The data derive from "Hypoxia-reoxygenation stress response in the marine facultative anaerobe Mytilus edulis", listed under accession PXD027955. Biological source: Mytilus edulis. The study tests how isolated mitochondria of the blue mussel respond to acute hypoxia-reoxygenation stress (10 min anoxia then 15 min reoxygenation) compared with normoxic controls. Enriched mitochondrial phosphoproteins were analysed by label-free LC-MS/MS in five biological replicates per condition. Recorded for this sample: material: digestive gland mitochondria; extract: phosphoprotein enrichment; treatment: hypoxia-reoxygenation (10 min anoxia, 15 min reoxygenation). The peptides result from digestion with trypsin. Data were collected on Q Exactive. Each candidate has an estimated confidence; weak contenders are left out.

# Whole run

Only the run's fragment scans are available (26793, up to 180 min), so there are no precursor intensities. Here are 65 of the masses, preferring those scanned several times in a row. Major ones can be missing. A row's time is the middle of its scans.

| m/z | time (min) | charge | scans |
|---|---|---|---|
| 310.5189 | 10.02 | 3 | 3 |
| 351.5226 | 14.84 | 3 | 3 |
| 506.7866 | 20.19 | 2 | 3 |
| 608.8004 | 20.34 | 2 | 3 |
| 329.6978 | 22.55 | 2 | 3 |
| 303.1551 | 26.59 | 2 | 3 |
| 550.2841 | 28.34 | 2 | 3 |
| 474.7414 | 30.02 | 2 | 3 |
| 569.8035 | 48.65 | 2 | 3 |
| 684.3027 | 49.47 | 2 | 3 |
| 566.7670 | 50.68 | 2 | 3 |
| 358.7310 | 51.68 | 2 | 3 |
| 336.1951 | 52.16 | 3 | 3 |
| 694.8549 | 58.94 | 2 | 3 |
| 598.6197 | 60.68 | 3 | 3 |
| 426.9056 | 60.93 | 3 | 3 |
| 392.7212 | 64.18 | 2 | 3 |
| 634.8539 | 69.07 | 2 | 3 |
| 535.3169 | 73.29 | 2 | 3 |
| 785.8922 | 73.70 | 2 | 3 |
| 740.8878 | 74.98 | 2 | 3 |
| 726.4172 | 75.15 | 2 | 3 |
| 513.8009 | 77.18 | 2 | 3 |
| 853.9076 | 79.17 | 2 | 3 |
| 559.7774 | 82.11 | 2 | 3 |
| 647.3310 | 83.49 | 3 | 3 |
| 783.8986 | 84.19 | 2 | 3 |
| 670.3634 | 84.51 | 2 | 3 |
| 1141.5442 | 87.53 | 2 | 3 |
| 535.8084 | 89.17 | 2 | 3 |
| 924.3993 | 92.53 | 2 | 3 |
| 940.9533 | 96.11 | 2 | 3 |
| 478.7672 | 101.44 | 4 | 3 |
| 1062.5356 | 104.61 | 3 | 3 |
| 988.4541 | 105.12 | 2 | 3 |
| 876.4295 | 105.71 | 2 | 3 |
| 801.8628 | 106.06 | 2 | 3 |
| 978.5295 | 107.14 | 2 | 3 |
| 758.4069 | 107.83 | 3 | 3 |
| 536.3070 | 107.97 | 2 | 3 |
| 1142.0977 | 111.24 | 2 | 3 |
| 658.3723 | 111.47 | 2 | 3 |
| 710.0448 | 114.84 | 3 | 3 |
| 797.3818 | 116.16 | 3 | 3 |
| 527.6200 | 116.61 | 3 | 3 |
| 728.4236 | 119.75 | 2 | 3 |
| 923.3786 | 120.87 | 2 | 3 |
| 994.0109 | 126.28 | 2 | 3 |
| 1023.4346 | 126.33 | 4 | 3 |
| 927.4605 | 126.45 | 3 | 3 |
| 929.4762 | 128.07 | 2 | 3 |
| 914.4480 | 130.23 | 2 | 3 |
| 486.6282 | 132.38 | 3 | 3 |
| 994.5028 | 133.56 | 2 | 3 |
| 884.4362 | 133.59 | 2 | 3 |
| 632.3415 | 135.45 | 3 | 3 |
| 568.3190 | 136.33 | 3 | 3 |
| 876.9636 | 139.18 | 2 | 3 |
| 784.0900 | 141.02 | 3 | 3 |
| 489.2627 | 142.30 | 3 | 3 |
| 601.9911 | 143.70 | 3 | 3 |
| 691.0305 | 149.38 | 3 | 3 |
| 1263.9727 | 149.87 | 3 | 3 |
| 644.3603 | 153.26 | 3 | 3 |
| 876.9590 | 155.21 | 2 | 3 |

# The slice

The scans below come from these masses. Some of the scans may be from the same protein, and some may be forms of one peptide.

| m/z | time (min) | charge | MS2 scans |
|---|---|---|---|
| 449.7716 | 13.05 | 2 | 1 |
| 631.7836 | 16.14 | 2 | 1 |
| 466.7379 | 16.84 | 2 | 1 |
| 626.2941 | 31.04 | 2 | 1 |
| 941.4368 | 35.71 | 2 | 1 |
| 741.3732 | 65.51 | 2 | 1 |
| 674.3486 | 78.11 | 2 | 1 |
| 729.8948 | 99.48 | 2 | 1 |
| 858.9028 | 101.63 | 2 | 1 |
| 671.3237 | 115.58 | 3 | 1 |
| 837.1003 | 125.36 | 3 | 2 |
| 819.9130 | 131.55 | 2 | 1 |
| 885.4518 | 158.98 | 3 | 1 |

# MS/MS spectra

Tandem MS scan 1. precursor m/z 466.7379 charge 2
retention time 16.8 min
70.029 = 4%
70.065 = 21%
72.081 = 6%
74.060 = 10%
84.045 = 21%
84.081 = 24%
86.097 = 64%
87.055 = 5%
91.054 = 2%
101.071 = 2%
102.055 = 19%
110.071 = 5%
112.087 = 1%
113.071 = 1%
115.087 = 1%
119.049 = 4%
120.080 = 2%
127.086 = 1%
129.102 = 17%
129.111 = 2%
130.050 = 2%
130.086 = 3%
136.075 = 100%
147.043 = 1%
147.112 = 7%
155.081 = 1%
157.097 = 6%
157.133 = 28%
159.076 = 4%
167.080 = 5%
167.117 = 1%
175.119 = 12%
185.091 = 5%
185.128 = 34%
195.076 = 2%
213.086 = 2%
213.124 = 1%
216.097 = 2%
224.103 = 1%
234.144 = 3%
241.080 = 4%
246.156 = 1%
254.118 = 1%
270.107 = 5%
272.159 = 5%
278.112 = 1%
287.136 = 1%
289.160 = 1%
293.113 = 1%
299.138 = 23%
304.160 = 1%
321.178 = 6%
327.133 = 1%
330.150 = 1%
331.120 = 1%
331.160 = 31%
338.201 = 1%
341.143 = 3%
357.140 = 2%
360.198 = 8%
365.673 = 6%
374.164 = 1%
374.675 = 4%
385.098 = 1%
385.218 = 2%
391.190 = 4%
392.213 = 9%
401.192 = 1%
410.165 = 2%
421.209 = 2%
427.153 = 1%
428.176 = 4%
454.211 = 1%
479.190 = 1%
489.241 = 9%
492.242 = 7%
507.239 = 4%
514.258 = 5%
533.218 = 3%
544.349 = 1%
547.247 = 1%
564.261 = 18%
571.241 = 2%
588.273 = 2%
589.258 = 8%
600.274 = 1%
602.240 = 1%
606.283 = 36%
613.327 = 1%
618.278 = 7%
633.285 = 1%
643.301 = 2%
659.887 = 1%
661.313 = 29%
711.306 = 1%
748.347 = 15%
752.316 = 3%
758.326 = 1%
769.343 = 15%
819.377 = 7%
Peak identities: 147.11 [y1+] | 234.14 [y2+] | 321.18 [y3+] | 392.21 [y4+] | 507.24 [y5+] | 564.26 [y6+] | 661.31 [y7+] | 331.16 [y7++] | 748.35 [y8+] | 374.68 [y8++] | 819.38 [y9+] | 185.13 [b2+] | 272.16 [b3+] | 129.10 [y1-H2O+] | 130.09 [y1-NH3+] | 643.30 [y7-H2O+] | 365.67 [y8-H2O++] | 401.19 [y9-H2O++] | 167.12 [b2-H2O+] | 157.13 [a2+] | 270.11 [PGD internal] | 341.14 [PGDA internal] | 357.14 [SPGD internal] | 428.18 [PGDAS internal] | 70.07 [imm P] | 84.08 [imm K-NH3] | 86.10 [imm L/I]
Proposed peptide: LASPGDASSK 0.99

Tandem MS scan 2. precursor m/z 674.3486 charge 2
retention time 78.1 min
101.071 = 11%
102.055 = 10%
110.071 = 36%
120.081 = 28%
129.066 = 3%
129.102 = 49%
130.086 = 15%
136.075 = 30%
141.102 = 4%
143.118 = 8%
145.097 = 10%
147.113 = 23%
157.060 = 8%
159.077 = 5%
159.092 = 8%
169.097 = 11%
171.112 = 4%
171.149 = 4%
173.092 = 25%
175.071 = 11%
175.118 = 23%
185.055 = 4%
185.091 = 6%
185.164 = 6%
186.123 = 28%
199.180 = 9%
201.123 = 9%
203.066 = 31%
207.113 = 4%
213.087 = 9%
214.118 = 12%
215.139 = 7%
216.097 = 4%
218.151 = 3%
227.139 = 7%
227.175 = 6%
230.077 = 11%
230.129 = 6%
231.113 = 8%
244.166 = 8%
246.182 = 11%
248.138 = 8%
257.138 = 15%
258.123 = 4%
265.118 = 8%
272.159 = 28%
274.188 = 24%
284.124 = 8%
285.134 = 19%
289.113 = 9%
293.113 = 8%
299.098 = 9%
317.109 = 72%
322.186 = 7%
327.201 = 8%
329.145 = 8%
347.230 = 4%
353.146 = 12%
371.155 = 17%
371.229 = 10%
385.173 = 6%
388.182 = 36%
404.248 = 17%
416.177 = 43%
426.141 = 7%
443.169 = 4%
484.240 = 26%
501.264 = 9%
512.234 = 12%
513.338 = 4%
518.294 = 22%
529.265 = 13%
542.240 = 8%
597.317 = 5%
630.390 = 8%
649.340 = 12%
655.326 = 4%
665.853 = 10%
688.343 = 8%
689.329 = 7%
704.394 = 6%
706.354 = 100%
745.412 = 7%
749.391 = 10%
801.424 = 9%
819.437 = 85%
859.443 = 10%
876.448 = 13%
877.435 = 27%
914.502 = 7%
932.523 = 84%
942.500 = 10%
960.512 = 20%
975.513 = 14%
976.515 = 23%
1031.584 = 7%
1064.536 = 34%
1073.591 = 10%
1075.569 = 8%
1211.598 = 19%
Peak identities: 147.11 [y1+] | 246.18 [y2+] | 347.23 [y3+] | 404.25 [y4+] | 518.29 [y5+] | 649.34 [y6+] | 706.35 [y7+] | 819.44 [y8+] | 932.52 [y9+] | 1031.58 [y10+] | 203.07 [b2+] | 317.11 [b3+] | 416.18 [b4+] | 529.27 [b5+] | 129.10 [y1-H2O+] | 130.09 [y1-NH3+] | 501.26 [y5-NH3+] | 688.34 [y7-H2O+] | 689.33 [y7-NH3+] | 801.42 [y8-H2O+] | 914.50 [y9-H2O+] | 185.06 [b2-H2O+] | 299.10 [b3-H2O+] | 512.23 [b5-NH3+] | 175.07 [a2+] | 289.11 [a3+] | 388.18 [a4+] | 143.12 [LG-CO internal] | 159.08 [GT internal] | 171.11 [LG internal] | 186.12 [NV-CO internal] | 199.18 [LL-CO internal] | 201.12 [TV internal] | 214.12 [NV internal] | 227.18 [LL internal] | 230.08 [DN internal] | 327.20 [NVL internal] | 329.15 [DNV internal]
Proposed peptide: SDNVLLGMNGTVK 0.99

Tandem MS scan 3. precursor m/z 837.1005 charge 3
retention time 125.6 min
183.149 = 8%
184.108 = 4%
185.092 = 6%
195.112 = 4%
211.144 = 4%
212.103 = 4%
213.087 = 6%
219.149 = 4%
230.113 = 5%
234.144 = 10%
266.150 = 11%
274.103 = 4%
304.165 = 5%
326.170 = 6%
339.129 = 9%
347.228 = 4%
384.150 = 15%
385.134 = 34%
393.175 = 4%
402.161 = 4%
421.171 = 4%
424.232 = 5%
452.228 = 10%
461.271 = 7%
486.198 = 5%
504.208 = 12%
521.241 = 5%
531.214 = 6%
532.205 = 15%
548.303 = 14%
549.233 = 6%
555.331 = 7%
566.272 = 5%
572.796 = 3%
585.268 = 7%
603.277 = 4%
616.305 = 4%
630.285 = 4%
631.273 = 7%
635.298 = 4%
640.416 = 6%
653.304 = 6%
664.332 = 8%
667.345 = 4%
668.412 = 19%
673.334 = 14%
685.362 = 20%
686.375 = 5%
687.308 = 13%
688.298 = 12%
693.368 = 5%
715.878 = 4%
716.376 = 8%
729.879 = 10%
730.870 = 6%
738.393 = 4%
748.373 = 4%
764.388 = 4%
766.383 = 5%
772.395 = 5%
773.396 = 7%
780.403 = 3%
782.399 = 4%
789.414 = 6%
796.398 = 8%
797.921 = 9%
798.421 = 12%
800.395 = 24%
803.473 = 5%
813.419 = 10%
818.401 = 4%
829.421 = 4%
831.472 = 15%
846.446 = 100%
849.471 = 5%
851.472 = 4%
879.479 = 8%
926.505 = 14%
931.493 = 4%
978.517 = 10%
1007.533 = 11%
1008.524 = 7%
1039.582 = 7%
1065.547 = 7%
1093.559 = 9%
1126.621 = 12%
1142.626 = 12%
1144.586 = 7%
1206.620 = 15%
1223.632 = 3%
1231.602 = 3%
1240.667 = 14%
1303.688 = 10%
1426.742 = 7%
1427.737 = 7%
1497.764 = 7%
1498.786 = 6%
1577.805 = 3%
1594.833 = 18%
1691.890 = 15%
Peak identities: 234.14 [y2+] | 347.23 [y3+] | 461.27 [y4+] | 548.30 [y5+] | 685.36 [y6+] | 813.42 [y7+] | 926.51 [y8+] | 1039.58 [y9+] | 1126.62 [y10+] | 1240.67 [y11+] | 1426.74 [y12+] | 1594.83 [y14+] | 797.92 [y14++] | 1691.89 [y15+] | 846.45 [y15++] | 931.49 [y17++] | 230.11 [b2+] | 402.16 [b4+] | 549.23 [b5+] | 818.40 [b8+] | 667.35 [y6-H2O+] | 796.40 [y7-NH3+] | 1223.63 [y11-NH3+] | 1577.81 [y14-NH3+] | 789.41 [y14-NH3++] | 212.10 [b2-H2O+] | 213.09 [b2-NH3+] | 384.15 [b4-H2O+] | 385.13 [b4-NH3+] | 531.21 [b5-H2O+] | 532.21 [b5-NH3+] | 630.29 [b6-H2O+] | 631.27 [b6-NH3+] | 687.31 [b7-H2O+] | 688.30 [b7-NH3+] | 800.40 [b8-H2O+] | 183.15 [LP-CO internal] | 195.11 [PP internal] | 211.14 [LP internal] | 266.15 [PPA internal] | 274.10 [TGD internal] | 304.17 [FVG internal] | 421.17 [TGDF internal] | 452.23 [PPAW internal] | 566.27 [PPAWN internal] | 653.30 [PPAWNS internal] | 798.42 [y14++ isotope] | 1427.74 [y12+ isotope]
Proposed peptide: QTGDFVGLPPAWNSLLQHSNISK 0.99

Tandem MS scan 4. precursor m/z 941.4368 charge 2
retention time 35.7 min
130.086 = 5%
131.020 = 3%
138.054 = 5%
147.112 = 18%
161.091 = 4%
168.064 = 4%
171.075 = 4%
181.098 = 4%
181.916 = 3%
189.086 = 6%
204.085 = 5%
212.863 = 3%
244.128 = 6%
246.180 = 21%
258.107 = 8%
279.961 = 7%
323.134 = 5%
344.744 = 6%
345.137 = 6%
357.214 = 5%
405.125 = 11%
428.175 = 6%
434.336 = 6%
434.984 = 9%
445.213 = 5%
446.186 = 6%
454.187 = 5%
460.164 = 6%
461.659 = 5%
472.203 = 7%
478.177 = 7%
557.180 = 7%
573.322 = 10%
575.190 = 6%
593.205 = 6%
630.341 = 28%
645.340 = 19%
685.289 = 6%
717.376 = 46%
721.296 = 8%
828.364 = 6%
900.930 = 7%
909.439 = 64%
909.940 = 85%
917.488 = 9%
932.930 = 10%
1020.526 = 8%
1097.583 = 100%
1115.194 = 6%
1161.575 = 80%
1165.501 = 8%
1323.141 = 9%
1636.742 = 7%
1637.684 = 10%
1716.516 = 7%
Peak identities: 147.11 [y1+] | 246.18 [y2+] | 573.32 [y5+] | 630.34 [y6+] | 717.38 [y7+] | 917.49 [y9+] | 1161.58 [y11+] | 645.34 [y12++] | 189.09 [b2+] | 478.18 [b5+] | 593.21 [b6+] | 721.30 [b7+] | 1165.50 [b11+] | 130.09 [y1-NH3+] | 357.21 [y3-H2O+] | 1097.58 [y11-CH4SO+] | 171.08 [b2-H2O+] | 258.11 [b3-H2O+] | 345.14 [b4-H2O+] | 460.16 [b5-H2O+] | 575.19 [b6-H2O+] | 161.09 [a2+] | 909.44 [precursor-CH4SO++] | 932.93 [precursor-NH3++] | 244.13 [DK internal] | 405.13 [SSDD internal] | 445.21 [PM[Oxidation]SI internal] | 446.19 [SDDK internal] | 909.94 [precursor-CH4SO++ isotope]
Proposed peptide: STSSDDKPM[Oxidation]SISGPTEVK 0.99

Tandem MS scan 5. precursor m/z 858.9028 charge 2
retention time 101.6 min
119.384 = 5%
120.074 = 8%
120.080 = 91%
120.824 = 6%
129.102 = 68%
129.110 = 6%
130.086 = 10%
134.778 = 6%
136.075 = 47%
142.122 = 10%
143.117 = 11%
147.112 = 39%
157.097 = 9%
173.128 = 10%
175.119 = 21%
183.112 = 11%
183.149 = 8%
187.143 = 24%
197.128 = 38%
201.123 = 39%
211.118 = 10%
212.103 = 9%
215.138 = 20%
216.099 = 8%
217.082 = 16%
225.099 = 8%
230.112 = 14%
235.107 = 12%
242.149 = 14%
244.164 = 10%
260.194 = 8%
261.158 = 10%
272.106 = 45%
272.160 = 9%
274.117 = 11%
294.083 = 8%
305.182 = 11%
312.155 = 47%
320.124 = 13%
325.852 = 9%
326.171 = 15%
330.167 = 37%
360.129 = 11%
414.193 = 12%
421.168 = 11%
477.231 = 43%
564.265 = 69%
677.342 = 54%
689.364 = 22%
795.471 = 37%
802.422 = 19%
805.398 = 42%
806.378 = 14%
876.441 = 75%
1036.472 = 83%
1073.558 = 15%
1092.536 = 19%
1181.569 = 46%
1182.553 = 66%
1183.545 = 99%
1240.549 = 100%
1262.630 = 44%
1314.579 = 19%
Peak identities: 147.11 [y1+] | 305.18 [y3+] | 564.27 [y6+] | 677.34 [y7+] | 805.40 [y8+] | 876.44 [y9+] | 1036.47 [y10+] | 1183.55 [y11+] | 215.14 [b2+] | 330.17 [b3+] | 477.23 [b4+] | 1240.55 [b11+] | 129.10 [y1-H2O+] | 130.09 [y1-NH3+] | 201.12 [y2-NH3+] | 197.13 [b2-H2O+] | 312.16 [b3-H2O+] | 187.14 [a2+] | 217.08 [TD internal] | 242.15 [QL internal] | 320.12 [DFG internal] | 421.17 [TDFG internal] | 120.08 [imm F]
Proposed peptide: LTDFGFC[Carbamidomethyl]AQLSGDSAK 0.99

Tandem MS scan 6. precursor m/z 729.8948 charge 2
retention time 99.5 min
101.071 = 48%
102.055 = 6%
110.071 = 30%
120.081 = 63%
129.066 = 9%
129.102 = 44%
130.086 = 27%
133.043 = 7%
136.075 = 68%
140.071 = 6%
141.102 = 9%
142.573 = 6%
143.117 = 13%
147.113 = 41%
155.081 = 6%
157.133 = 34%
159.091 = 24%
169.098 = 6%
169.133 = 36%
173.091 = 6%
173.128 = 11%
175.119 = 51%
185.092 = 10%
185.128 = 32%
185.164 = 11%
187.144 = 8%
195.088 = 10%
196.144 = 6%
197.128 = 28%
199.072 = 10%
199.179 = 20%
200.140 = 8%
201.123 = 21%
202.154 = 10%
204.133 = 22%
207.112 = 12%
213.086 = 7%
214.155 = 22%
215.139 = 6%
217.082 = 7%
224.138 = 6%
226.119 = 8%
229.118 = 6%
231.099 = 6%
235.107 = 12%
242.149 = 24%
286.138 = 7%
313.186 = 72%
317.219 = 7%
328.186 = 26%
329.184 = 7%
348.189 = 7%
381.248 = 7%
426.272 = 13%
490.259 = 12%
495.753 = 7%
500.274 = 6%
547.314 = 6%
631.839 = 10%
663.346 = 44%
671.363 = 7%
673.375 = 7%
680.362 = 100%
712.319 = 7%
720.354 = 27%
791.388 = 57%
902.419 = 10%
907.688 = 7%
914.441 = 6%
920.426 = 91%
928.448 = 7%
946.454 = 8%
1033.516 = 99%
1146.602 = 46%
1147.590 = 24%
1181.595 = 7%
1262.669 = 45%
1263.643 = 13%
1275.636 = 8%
Peak identities: 175.12 [y1+] | 490.26 [y4+] | 720.35 [y6+] | 791.39 [y7+] | 920.43 [y8+] | 1033.52 [y9+] | 1146.60 [y10+] | 185.13 [b2+] | 313.19 [b3+] | 426.27 [b4+] | 902.42 [y8-H2O+] | 157.13 [a2+] | 101.07 [imm Q] | 102.06 [imm E]
Proposed peptide: ALQILEATESIDR 0.99

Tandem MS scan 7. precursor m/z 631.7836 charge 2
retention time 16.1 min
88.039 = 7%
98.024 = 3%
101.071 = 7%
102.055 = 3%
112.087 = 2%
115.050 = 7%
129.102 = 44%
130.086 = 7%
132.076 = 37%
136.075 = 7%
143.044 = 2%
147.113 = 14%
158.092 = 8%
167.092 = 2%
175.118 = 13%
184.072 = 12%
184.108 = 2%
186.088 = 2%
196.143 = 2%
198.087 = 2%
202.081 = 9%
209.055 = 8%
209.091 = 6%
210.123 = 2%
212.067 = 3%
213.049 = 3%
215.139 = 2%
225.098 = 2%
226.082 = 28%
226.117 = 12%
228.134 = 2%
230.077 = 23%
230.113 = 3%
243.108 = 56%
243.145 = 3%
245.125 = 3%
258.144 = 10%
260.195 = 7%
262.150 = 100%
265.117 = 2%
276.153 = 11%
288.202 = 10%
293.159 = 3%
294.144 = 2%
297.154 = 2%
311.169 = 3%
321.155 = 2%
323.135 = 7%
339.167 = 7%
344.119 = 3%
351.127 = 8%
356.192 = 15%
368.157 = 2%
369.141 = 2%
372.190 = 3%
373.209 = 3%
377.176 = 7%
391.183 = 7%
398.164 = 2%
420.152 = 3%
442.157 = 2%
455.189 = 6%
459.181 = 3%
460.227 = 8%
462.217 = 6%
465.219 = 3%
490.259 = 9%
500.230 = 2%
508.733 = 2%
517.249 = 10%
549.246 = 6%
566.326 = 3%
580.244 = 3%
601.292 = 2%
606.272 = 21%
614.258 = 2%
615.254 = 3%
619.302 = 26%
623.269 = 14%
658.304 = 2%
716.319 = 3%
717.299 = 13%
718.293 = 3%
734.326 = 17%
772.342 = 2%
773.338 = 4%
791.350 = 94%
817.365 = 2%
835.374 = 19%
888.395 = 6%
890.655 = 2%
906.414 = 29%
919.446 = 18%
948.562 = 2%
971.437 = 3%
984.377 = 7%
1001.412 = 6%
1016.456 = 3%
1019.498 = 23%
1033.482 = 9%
Peak identities: 175.12 [y1+] | 262.15 [y2+] | 377.18 [y3+] | 490.26 [y4+] | 619.30 [y5+] | 734.33 [y6+] | 791.35 [y7+] | 919.45 [y8+] | 460.23 [y8++] | 1033.48 [y9+] | 517.25 [y9++] | 230.08 [b2+] | 344.12 [b3+] | 1001.41 [b9+] | 158.09 [y1-NH3+] | 245.13 [y2-NH3+] | 601.29 [y5-H2O+] | 716.32 [y6-H2O+] | 717.30 [y6-NH3+] | 773.34 [y7-H2O+] | 1016.46 [y9-NH3+] | 508.73 [y9-NH3++] | 212.07 [b2-H2O+] | 213.05 [b2-NH3+] | 455.19 [b4-NH3+] | 984.38 [b9-NH3+] | 202.08 [a2+] | 623.27 [precursor-NH3++] | 243.15 [NK internal] | 88.04 [imm D] | 102.06 [imm E] | 112.09 [imm R-NH3]
Proposed peptide: NDNKGDELDSR 0.99
Apparently also in the isolation window: NQIATQGSADEK [z=2] - 147.11 [y1+] | 243.11 [b2+] | 276.15 [y2+] | 356.19 [b3+] | 391.18 [y3+] | 462.22 [y4+] | 549.25 [y5+] | 606.27 [y6+] | 835.37 [y8+] | 906.41 [y9+] | 1019.50 [y10+]

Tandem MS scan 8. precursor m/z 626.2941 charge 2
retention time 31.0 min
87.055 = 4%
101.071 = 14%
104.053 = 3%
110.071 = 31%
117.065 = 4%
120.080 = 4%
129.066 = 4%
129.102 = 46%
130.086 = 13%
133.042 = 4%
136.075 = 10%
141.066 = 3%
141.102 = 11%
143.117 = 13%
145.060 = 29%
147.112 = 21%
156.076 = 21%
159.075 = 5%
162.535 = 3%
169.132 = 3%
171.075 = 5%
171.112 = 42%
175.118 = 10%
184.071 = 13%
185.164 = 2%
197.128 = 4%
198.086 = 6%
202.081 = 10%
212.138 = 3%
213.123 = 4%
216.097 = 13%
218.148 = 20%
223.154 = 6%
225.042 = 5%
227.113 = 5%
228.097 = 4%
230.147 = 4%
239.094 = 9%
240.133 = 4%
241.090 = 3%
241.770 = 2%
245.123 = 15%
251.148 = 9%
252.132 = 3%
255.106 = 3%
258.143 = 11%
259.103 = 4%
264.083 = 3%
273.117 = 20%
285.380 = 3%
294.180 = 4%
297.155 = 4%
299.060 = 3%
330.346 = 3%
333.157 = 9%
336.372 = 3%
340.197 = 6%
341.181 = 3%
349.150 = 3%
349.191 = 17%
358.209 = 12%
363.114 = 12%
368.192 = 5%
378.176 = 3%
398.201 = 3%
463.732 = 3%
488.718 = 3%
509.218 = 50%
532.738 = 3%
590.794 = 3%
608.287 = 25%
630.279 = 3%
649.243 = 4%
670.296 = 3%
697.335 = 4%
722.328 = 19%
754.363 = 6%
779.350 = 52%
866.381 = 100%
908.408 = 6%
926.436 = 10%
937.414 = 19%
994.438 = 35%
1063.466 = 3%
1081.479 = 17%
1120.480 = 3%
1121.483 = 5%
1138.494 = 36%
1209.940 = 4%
Peak identities: 147.11 [y1+] | 218.15 [y2+] | 349.19 [y3+] | 509.22 [y4+] | 608.29 [y5+] | 722.33 [y6+] | 779.35 [y7+] | 866.38 [y8+] | 937.41 [y9+] | 994.44 [y10+] | 1081.48 [y11+] | 1138.49 [y12+] | 171.11 [b2+] | 258.14 [b3+] | 129.10 [y1-H2O+] | 130.09 [y1-NH3+] | 488.72 [y10-H2O++] | 1063.47 [y11-H2O+] | 1120.48 [y12-H2O+] | 240.13 [b3-H2O+] | 297.16 [b4-H2O+] | 368.19 [b5-H2O+] | 143.12 [a2+] | 230.15 [a3+] | 101.07 [GA-CO internal] | 117.07 [GS-CO internal] | 129.07 [GA internal] | 141.07 [AS-H2O internal] | 145.06 [GS internal] | 159.08 [AS internal] | 184.07 [GSG-H2O internal] | 198.09 [SGA-H2O internal] | 202.08 [GSG internal] | 216.10 [SGA internal] | 241.09 [SGN-H2O internal] | 259.10 [SGN internal] | 273.12 [GSGA internal] | 363.11 [C[Carbamidomethyl]MA internal] | 87.06 [imm N] | 104.05 [imm M] | 133.04 [imm C(cam)]
Proposed peptide: LGSGASGNVC[Carbamidomethyl]MAK 0.99

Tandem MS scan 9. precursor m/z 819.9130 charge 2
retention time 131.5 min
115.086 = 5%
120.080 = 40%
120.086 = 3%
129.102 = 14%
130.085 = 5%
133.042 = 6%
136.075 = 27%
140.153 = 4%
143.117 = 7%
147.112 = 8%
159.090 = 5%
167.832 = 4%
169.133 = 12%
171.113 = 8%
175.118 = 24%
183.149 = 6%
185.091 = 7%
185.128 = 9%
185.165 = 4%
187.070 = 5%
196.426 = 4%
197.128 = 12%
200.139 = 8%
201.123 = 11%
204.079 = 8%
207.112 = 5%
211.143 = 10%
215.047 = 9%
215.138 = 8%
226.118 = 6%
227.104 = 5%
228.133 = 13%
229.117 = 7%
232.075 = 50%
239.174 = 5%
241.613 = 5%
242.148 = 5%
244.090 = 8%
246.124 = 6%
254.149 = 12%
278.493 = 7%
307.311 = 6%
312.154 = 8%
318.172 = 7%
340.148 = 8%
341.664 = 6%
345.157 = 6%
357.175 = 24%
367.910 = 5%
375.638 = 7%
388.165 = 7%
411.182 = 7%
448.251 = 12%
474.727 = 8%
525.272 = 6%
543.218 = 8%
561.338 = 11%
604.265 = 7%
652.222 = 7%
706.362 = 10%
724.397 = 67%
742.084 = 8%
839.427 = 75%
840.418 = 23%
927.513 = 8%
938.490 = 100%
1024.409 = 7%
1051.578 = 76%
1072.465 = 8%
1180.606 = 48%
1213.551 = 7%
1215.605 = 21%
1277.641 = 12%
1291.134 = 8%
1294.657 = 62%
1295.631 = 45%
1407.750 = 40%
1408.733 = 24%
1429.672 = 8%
Peak identities: 175.12 [y1+] | 448.25 [y4+] | 561.34 [y5+] | 724.40 [y6+] | 839.43 [y7+] | 938.49 [y8+] | 1051.58 [y9+] | 1180.61 [y10+] | 1294.66 [y11+] | 1407.75 [y12+] | 232.08 [b2+] | 345.16 [b3+] | 1277.64 [y11-NH3+] | 204.08 [a2+] | 197.13 [IT-H2O internal] | 200.14 [LN-CO internal] | 215.14 [IT internal] | 228.13 [LN internal] | 244.09 [NE internal] | 357.18 [LNE internal] | 388.17 [C[Carbamidomethyl]LN internal] | 133.04 [imm C(cam)] | 136.08 [imm Y]
Proposed peptide: AC[Carbamidomethyl]LNELVDYITATR 0.99

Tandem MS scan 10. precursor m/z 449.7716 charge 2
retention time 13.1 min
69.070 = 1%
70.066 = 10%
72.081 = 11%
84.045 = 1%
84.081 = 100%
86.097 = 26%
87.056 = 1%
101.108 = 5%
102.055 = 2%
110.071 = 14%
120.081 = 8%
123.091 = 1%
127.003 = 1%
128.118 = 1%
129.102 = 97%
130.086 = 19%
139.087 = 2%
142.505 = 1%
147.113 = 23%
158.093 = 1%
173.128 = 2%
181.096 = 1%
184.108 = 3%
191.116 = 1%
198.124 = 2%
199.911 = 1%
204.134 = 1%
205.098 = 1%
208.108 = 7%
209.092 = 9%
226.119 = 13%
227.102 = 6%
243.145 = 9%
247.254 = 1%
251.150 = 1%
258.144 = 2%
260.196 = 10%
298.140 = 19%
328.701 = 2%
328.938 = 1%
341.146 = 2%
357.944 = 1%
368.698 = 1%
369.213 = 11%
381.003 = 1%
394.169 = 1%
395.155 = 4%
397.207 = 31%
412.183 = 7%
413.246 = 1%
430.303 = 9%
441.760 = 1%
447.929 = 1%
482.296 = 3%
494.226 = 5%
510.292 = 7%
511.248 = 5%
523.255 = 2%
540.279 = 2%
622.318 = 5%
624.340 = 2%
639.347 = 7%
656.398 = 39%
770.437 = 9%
Peak identities: 147.11 [y1+] | 260.20 [y2+] | 430.30 [y4+] | 656.40 [y6+] | 328.70 [y6++] | 770.44 [y7+] | 243.15 [b2+] | 540.28 [b5+] | 639.35 [b6+] | 129.10 [y1-H2O+] | 130.09 [y1-NH3+] | 226.12 [b2-NH3+] | 523.26 [b5-NH3+] | 622.32 [b6-NH3+] | 101.11 [a1+] | 298.14 [PEA internal] | 341.15 [NPE internal] | 397.21 [PEAV internal] | 412.18 [NPEA internal] | 510.29 [PEAVI internal] | 70.07 [imm P] | 72.08 [imm V] | 84.05 [imm E-H2O] | 84.08 [imm K-NH3] | 86.10 [imm L/I] | 87.06 [imm N] | 102.06 [imm E]
Proposed peptide: KNPEAVIK 0.99

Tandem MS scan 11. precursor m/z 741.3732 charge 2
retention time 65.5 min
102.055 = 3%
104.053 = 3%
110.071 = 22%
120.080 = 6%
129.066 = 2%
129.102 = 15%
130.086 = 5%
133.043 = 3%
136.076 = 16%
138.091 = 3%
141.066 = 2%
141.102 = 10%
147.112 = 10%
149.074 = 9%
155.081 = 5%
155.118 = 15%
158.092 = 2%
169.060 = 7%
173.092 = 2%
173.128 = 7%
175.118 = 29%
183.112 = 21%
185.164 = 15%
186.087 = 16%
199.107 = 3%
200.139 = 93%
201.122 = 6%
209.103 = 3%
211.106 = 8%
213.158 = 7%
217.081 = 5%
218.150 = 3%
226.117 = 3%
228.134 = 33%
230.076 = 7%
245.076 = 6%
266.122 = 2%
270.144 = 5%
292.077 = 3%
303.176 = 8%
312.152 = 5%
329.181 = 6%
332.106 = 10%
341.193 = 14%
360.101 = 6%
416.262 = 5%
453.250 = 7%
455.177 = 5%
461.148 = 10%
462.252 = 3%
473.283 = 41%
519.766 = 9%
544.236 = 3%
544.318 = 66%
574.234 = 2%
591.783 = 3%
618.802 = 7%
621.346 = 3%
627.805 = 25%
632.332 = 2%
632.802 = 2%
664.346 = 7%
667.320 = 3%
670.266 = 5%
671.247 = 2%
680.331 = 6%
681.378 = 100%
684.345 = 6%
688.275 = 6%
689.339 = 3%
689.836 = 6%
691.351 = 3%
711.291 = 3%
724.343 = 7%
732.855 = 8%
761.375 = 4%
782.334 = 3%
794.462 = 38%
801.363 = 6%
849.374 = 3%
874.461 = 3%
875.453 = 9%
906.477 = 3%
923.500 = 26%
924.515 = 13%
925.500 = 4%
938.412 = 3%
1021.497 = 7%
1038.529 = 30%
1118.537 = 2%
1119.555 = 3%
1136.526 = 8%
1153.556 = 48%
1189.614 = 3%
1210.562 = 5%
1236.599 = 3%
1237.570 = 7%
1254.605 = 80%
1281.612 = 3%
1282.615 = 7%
Peak identities: 175.12 [y1+] | 303.18 [y2+] | 416.26 [y3+] | 473.28 [y4+] | 544.32 [y5+] | 681.38 [y6+] | 341.19 [y6++] | 794.46 [y7+] | 923.50 [y8+] | 462.25 [y8++] | 1038.53 [y9+] | 519.77 [y9++] | 1153.56 [y10+] | 1254.61 [y11+] | 627.81 [y11++] | 684.35 [y12++] | 228.13 [b2+] | 329.18 [b3+] | 688.28 [b6+] | 801.36 [b7+] | 938.41 [b8+] | 158.09 [y1-NH3+] | 664.35 [y6-NH3+] | 906.48 [y8-NH3+] | 453.25 [y8-H2O++] | 1021.50 [y9-NH3+] | 1136.53 [y10-NH3+] | 1236.60 [y11-H2O+] | 1237.57 [y11-NH3+] | 618.80 [y11-H2O++] | 211.11 [b2-NH3+] | 312.15 [b3-NH3+] | 670.27 [b6-H2O+] | 671.25 [b6-NH3+] | 200.14 [a2+] | 732.86 [precursor-NH3++] | 129.07 [AG internal] | 209.10 [HA internal] | 217.08 [TD internal] | 245.08 [DE internal] | 266.12 [HAG internal] | 332.11 [TDD internal] | 360.10 [DDE internal] | 461.15 [TDDE internal] | 102.06 [imm E] | 110.07 [imm H]
Proposed peptide: NLTDDEIHAGLQR 0.99

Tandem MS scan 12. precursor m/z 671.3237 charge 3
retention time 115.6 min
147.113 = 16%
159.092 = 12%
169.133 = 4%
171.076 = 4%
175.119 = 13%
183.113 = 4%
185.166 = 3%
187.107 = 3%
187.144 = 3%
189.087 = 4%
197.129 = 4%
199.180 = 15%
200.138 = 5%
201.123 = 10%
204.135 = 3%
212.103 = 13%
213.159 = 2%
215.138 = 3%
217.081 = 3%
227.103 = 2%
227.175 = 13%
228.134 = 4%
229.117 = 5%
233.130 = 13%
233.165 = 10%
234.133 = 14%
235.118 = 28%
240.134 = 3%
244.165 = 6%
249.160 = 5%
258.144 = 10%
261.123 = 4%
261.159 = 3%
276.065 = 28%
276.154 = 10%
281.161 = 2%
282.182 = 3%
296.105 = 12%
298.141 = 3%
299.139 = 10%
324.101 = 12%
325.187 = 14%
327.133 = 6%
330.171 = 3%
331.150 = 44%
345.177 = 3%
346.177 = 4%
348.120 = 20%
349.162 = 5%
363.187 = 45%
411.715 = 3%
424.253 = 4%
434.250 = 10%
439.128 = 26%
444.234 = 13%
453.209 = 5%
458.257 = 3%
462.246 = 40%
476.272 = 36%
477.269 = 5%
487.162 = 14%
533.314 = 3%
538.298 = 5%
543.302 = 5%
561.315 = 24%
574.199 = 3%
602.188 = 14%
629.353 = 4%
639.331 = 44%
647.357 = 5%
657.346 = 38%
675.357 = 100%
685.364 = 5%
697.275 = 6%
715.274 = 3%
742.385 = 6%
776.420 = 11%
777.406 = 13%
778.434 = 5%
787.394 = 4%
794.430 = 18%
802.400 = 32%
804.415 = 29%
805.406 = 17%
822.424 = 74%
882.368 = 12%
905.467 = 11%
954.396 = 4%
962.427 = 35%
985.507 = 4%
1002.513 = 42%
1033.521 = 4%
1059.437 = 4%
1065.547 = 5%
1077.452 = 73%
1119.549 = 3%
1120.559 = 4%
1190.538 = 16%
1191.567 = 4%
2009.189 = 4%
Peak identities: 147.11 [y1+] | 276.15 [y2+] | 363.19 [y3+] | 476.27 [y4+] | 639.33 [y5+] | 802.40 [y6+] | 962.43 [y7+] | 1077.45 [y8+] | 1190.54 [y9+] | 235.12 [b2+] | 349.16 [b3+] | 462.25 [b4+] | 561.32 [b5+] | 281.16 [b5++] | 675.36 [b6+] | 822.42 [b7+] | 411.72 [b7++] | 258.14 [y2-H2O+] | 345.18 [y3-H2O+] | 458.26 [y4-H2O+] | 1059.44 [y8-H2O+] | 331.15 [b3-H2O+] | 444.23 [b4-H2O+] | 543.30 [b5-H2O+] | 657.35 [b6-H2O+] | 804.42 [b7-H2O+] | 805.41 [b7-NH3+] | 434.25 [a4+] | 647.36 [a6+] | 794.43 [a7+] | 183.11 [LS-H2O internal] | 185.17 [IV-CO internal] | 189.09 [SE-CO internal] | 200.14 [NI-CO internal] | 201.12 [LS internal] | 212.10 [PN internal] | 213.16 [IV internal] | 217.08 [SE internal] | 228.13 [NI internal] | 229.12 [LD internal] | 233.17 [FL-CO internal] | 261.16 [FL internal] | 276.07 [DC[Carbamidomethyl] internal] | 296.11 [C[Carbamidomethyl]Y-CO internal] | 299.14 [YY-CO internal] | 324.10 [C[Carbamidomethyl]Y internal] | 325.19 [PNI internal] | 327.13 [YY internal] | 424.25 [PNIV internal] | 439.13 [DC[Carbamidomethyl]Y internal] | 487.16 [C[Carbamidomethyl]YY internal] | 538.30 [PNIVN internal] | 602.19 [DC[Carbamidomethyl]YY internal] | 685.36 [PNIVNF internal]
Proposed peptide: HPNIVNFLDC[Carbamidomethyl]YYLSEK 0.99

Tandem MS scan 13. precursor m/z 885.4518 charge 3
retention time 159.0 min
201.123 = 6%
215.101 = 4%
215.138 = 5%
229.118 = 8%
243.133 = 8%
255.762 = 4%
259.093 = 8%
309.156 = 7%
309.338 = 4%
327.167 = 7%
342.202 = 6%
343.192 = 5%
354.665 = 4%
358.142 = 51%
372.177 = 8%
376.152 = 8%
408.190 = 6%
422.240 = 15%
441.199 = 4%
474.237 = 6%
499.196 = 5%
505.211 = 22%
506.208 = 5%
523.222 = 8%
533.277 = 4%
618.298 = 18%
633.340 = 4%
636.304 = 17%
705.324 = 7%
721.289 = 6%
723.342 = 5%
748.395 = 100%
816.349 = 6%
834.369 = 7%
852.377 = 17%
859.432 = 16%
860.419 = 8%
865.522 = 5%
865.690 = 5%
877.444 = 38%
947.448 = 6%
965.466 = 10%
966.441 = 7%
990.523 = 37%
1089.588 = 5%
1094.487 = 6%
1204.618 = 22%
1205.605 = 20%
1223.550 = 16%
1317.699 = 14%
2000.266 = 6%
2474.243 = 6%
Peak identities: 422.24 [y3+] | 748.40 [y6+] | 877.44 [y7+] | 990.52 [y8+] | 1089.59 [y9+] | 1204.62 [y10+] | 1317.70 [y11+] | 229.12 [b2+] | 376.15 [b3+] | 523.22 [b4+] | 636.30 [b5+] | 723.34 [b6+] | 852.38 [b7+] | 965.47 [b8+] | 1223.55 [b10+] | 533.28 [y4-NH3+] | 633.34 [y5-H2O+] | 859.43 [y7-H2O+] | 860.42 [y7-NH3+] | 358.14 [b3-H2O+] | 505.21 [b4-H2O+] | 618.30 [b5-H2O+] | 705.32 [b6-H2O+] | 834.37 [b7-H2O+] | 947.45 [b8-H2O+] | 201.12 [a2+] | 215.10 [DV internal] | 215.14 [EI-CO internal] | 243.13 [EI internal] | 259.09 [EE internal] | 309.16 [PTQ-H2O internal] | 327.17 [PTQ internal] | 342.20 [ILD internal] | 372.18 [EIE internal] | 474.24 [PTQF internal]
Proposed peptide: EVM[Oxidation]FLSEIEEILDVIEPTQFQK via the M+1 peak 0.99

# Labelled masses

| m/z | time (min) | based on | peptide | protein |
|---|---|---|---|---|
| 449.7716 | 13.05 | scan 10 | KNPEAVIK | non-specific serine/threonine protein kinase (A0A8S3VER9) |
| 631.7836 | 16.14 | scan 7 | NDNKGDELDSR | non-specific serine/threonine protein kinase (A0A8S3VER9) |
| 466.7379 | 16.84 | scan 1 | LASPGDASSK | non-specific serine/threonine protein kinase (A0A8S3VER9) |
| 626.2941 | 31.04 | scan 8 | LGSGASGNVC[Carbamidomethyl]MAK | non-specific serine/threonine protein kinase (A0A8S3VER9) |
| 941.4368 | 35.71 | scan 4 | STSSDDKPM[Oxidation]SISGPTEVK | non-specific serine/threonine protein kinase (A0A8S3VER9) |
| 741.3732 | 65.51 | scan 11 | NLTDDEIHAGLQR | non-specific serine/threonine protein kinase (A0A8S3VER9) |
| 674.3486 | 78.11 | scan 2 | SDNVLLGMNGTVK | non-specific serine/threonine protein kinase (A0A8S3VER9) |
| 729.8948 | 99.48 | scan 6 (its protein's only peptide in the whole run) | ALQILEATESIDR | Rho family-interacting cell polarization regulator 1 (A0A8S3VF79) (rests on one peptide) |
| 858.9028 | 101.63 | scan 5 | LTDFGFC[Carbamidomethyl]AQLSGDSAK | non-specific serine/threonine protein kinase (A0A8S3VER9) |
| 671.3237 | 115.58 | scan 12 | HPNIVNFLDC[Carbamidomethyl]YYLSEK | non-specific serine/threonine protein kinase (A0A8S3VER9) |
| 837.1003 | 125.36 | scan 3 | QTGDFVGLPPAWNSLLQHSNISK | non-specific serine/threonine protein kinase (A0A8S3VER9) |
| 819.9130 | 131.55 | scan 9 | AC[Carbamidomethyl]LNELVDYITATR | Serine/threonine protein phosphatase 2A regulatory subunit (A0A8S3SV87) |
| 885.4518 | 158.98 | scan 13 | EVM[Oxidation]FLSEIEEILDVIEPTQFQK via the M+1 peak | Serine/threonine protein phosphatase 2A regulatory subunit (A0A8S3SV87) |

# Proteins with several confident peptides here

- Scans 1, 2, 3, 4, 5, 7, 8, 10, 11 and 12: 10 peptides of non-specific serine/threonine protein kinase (MEDL_66138, A0A8S3VER9). These scans cover residues 23-40, 50-72, 77-84, 152-162, 198-220, 227-239, 275-290 and 345-373 of its 496 residues.
- Scans 9 and 13: 2 peptides of Serine/threonine protein phosphatase 2A regulatory subunit (MEDL_34113, A0A8S3SV87). These scans cover residues 87-100 and 314-335 of its 459 residues.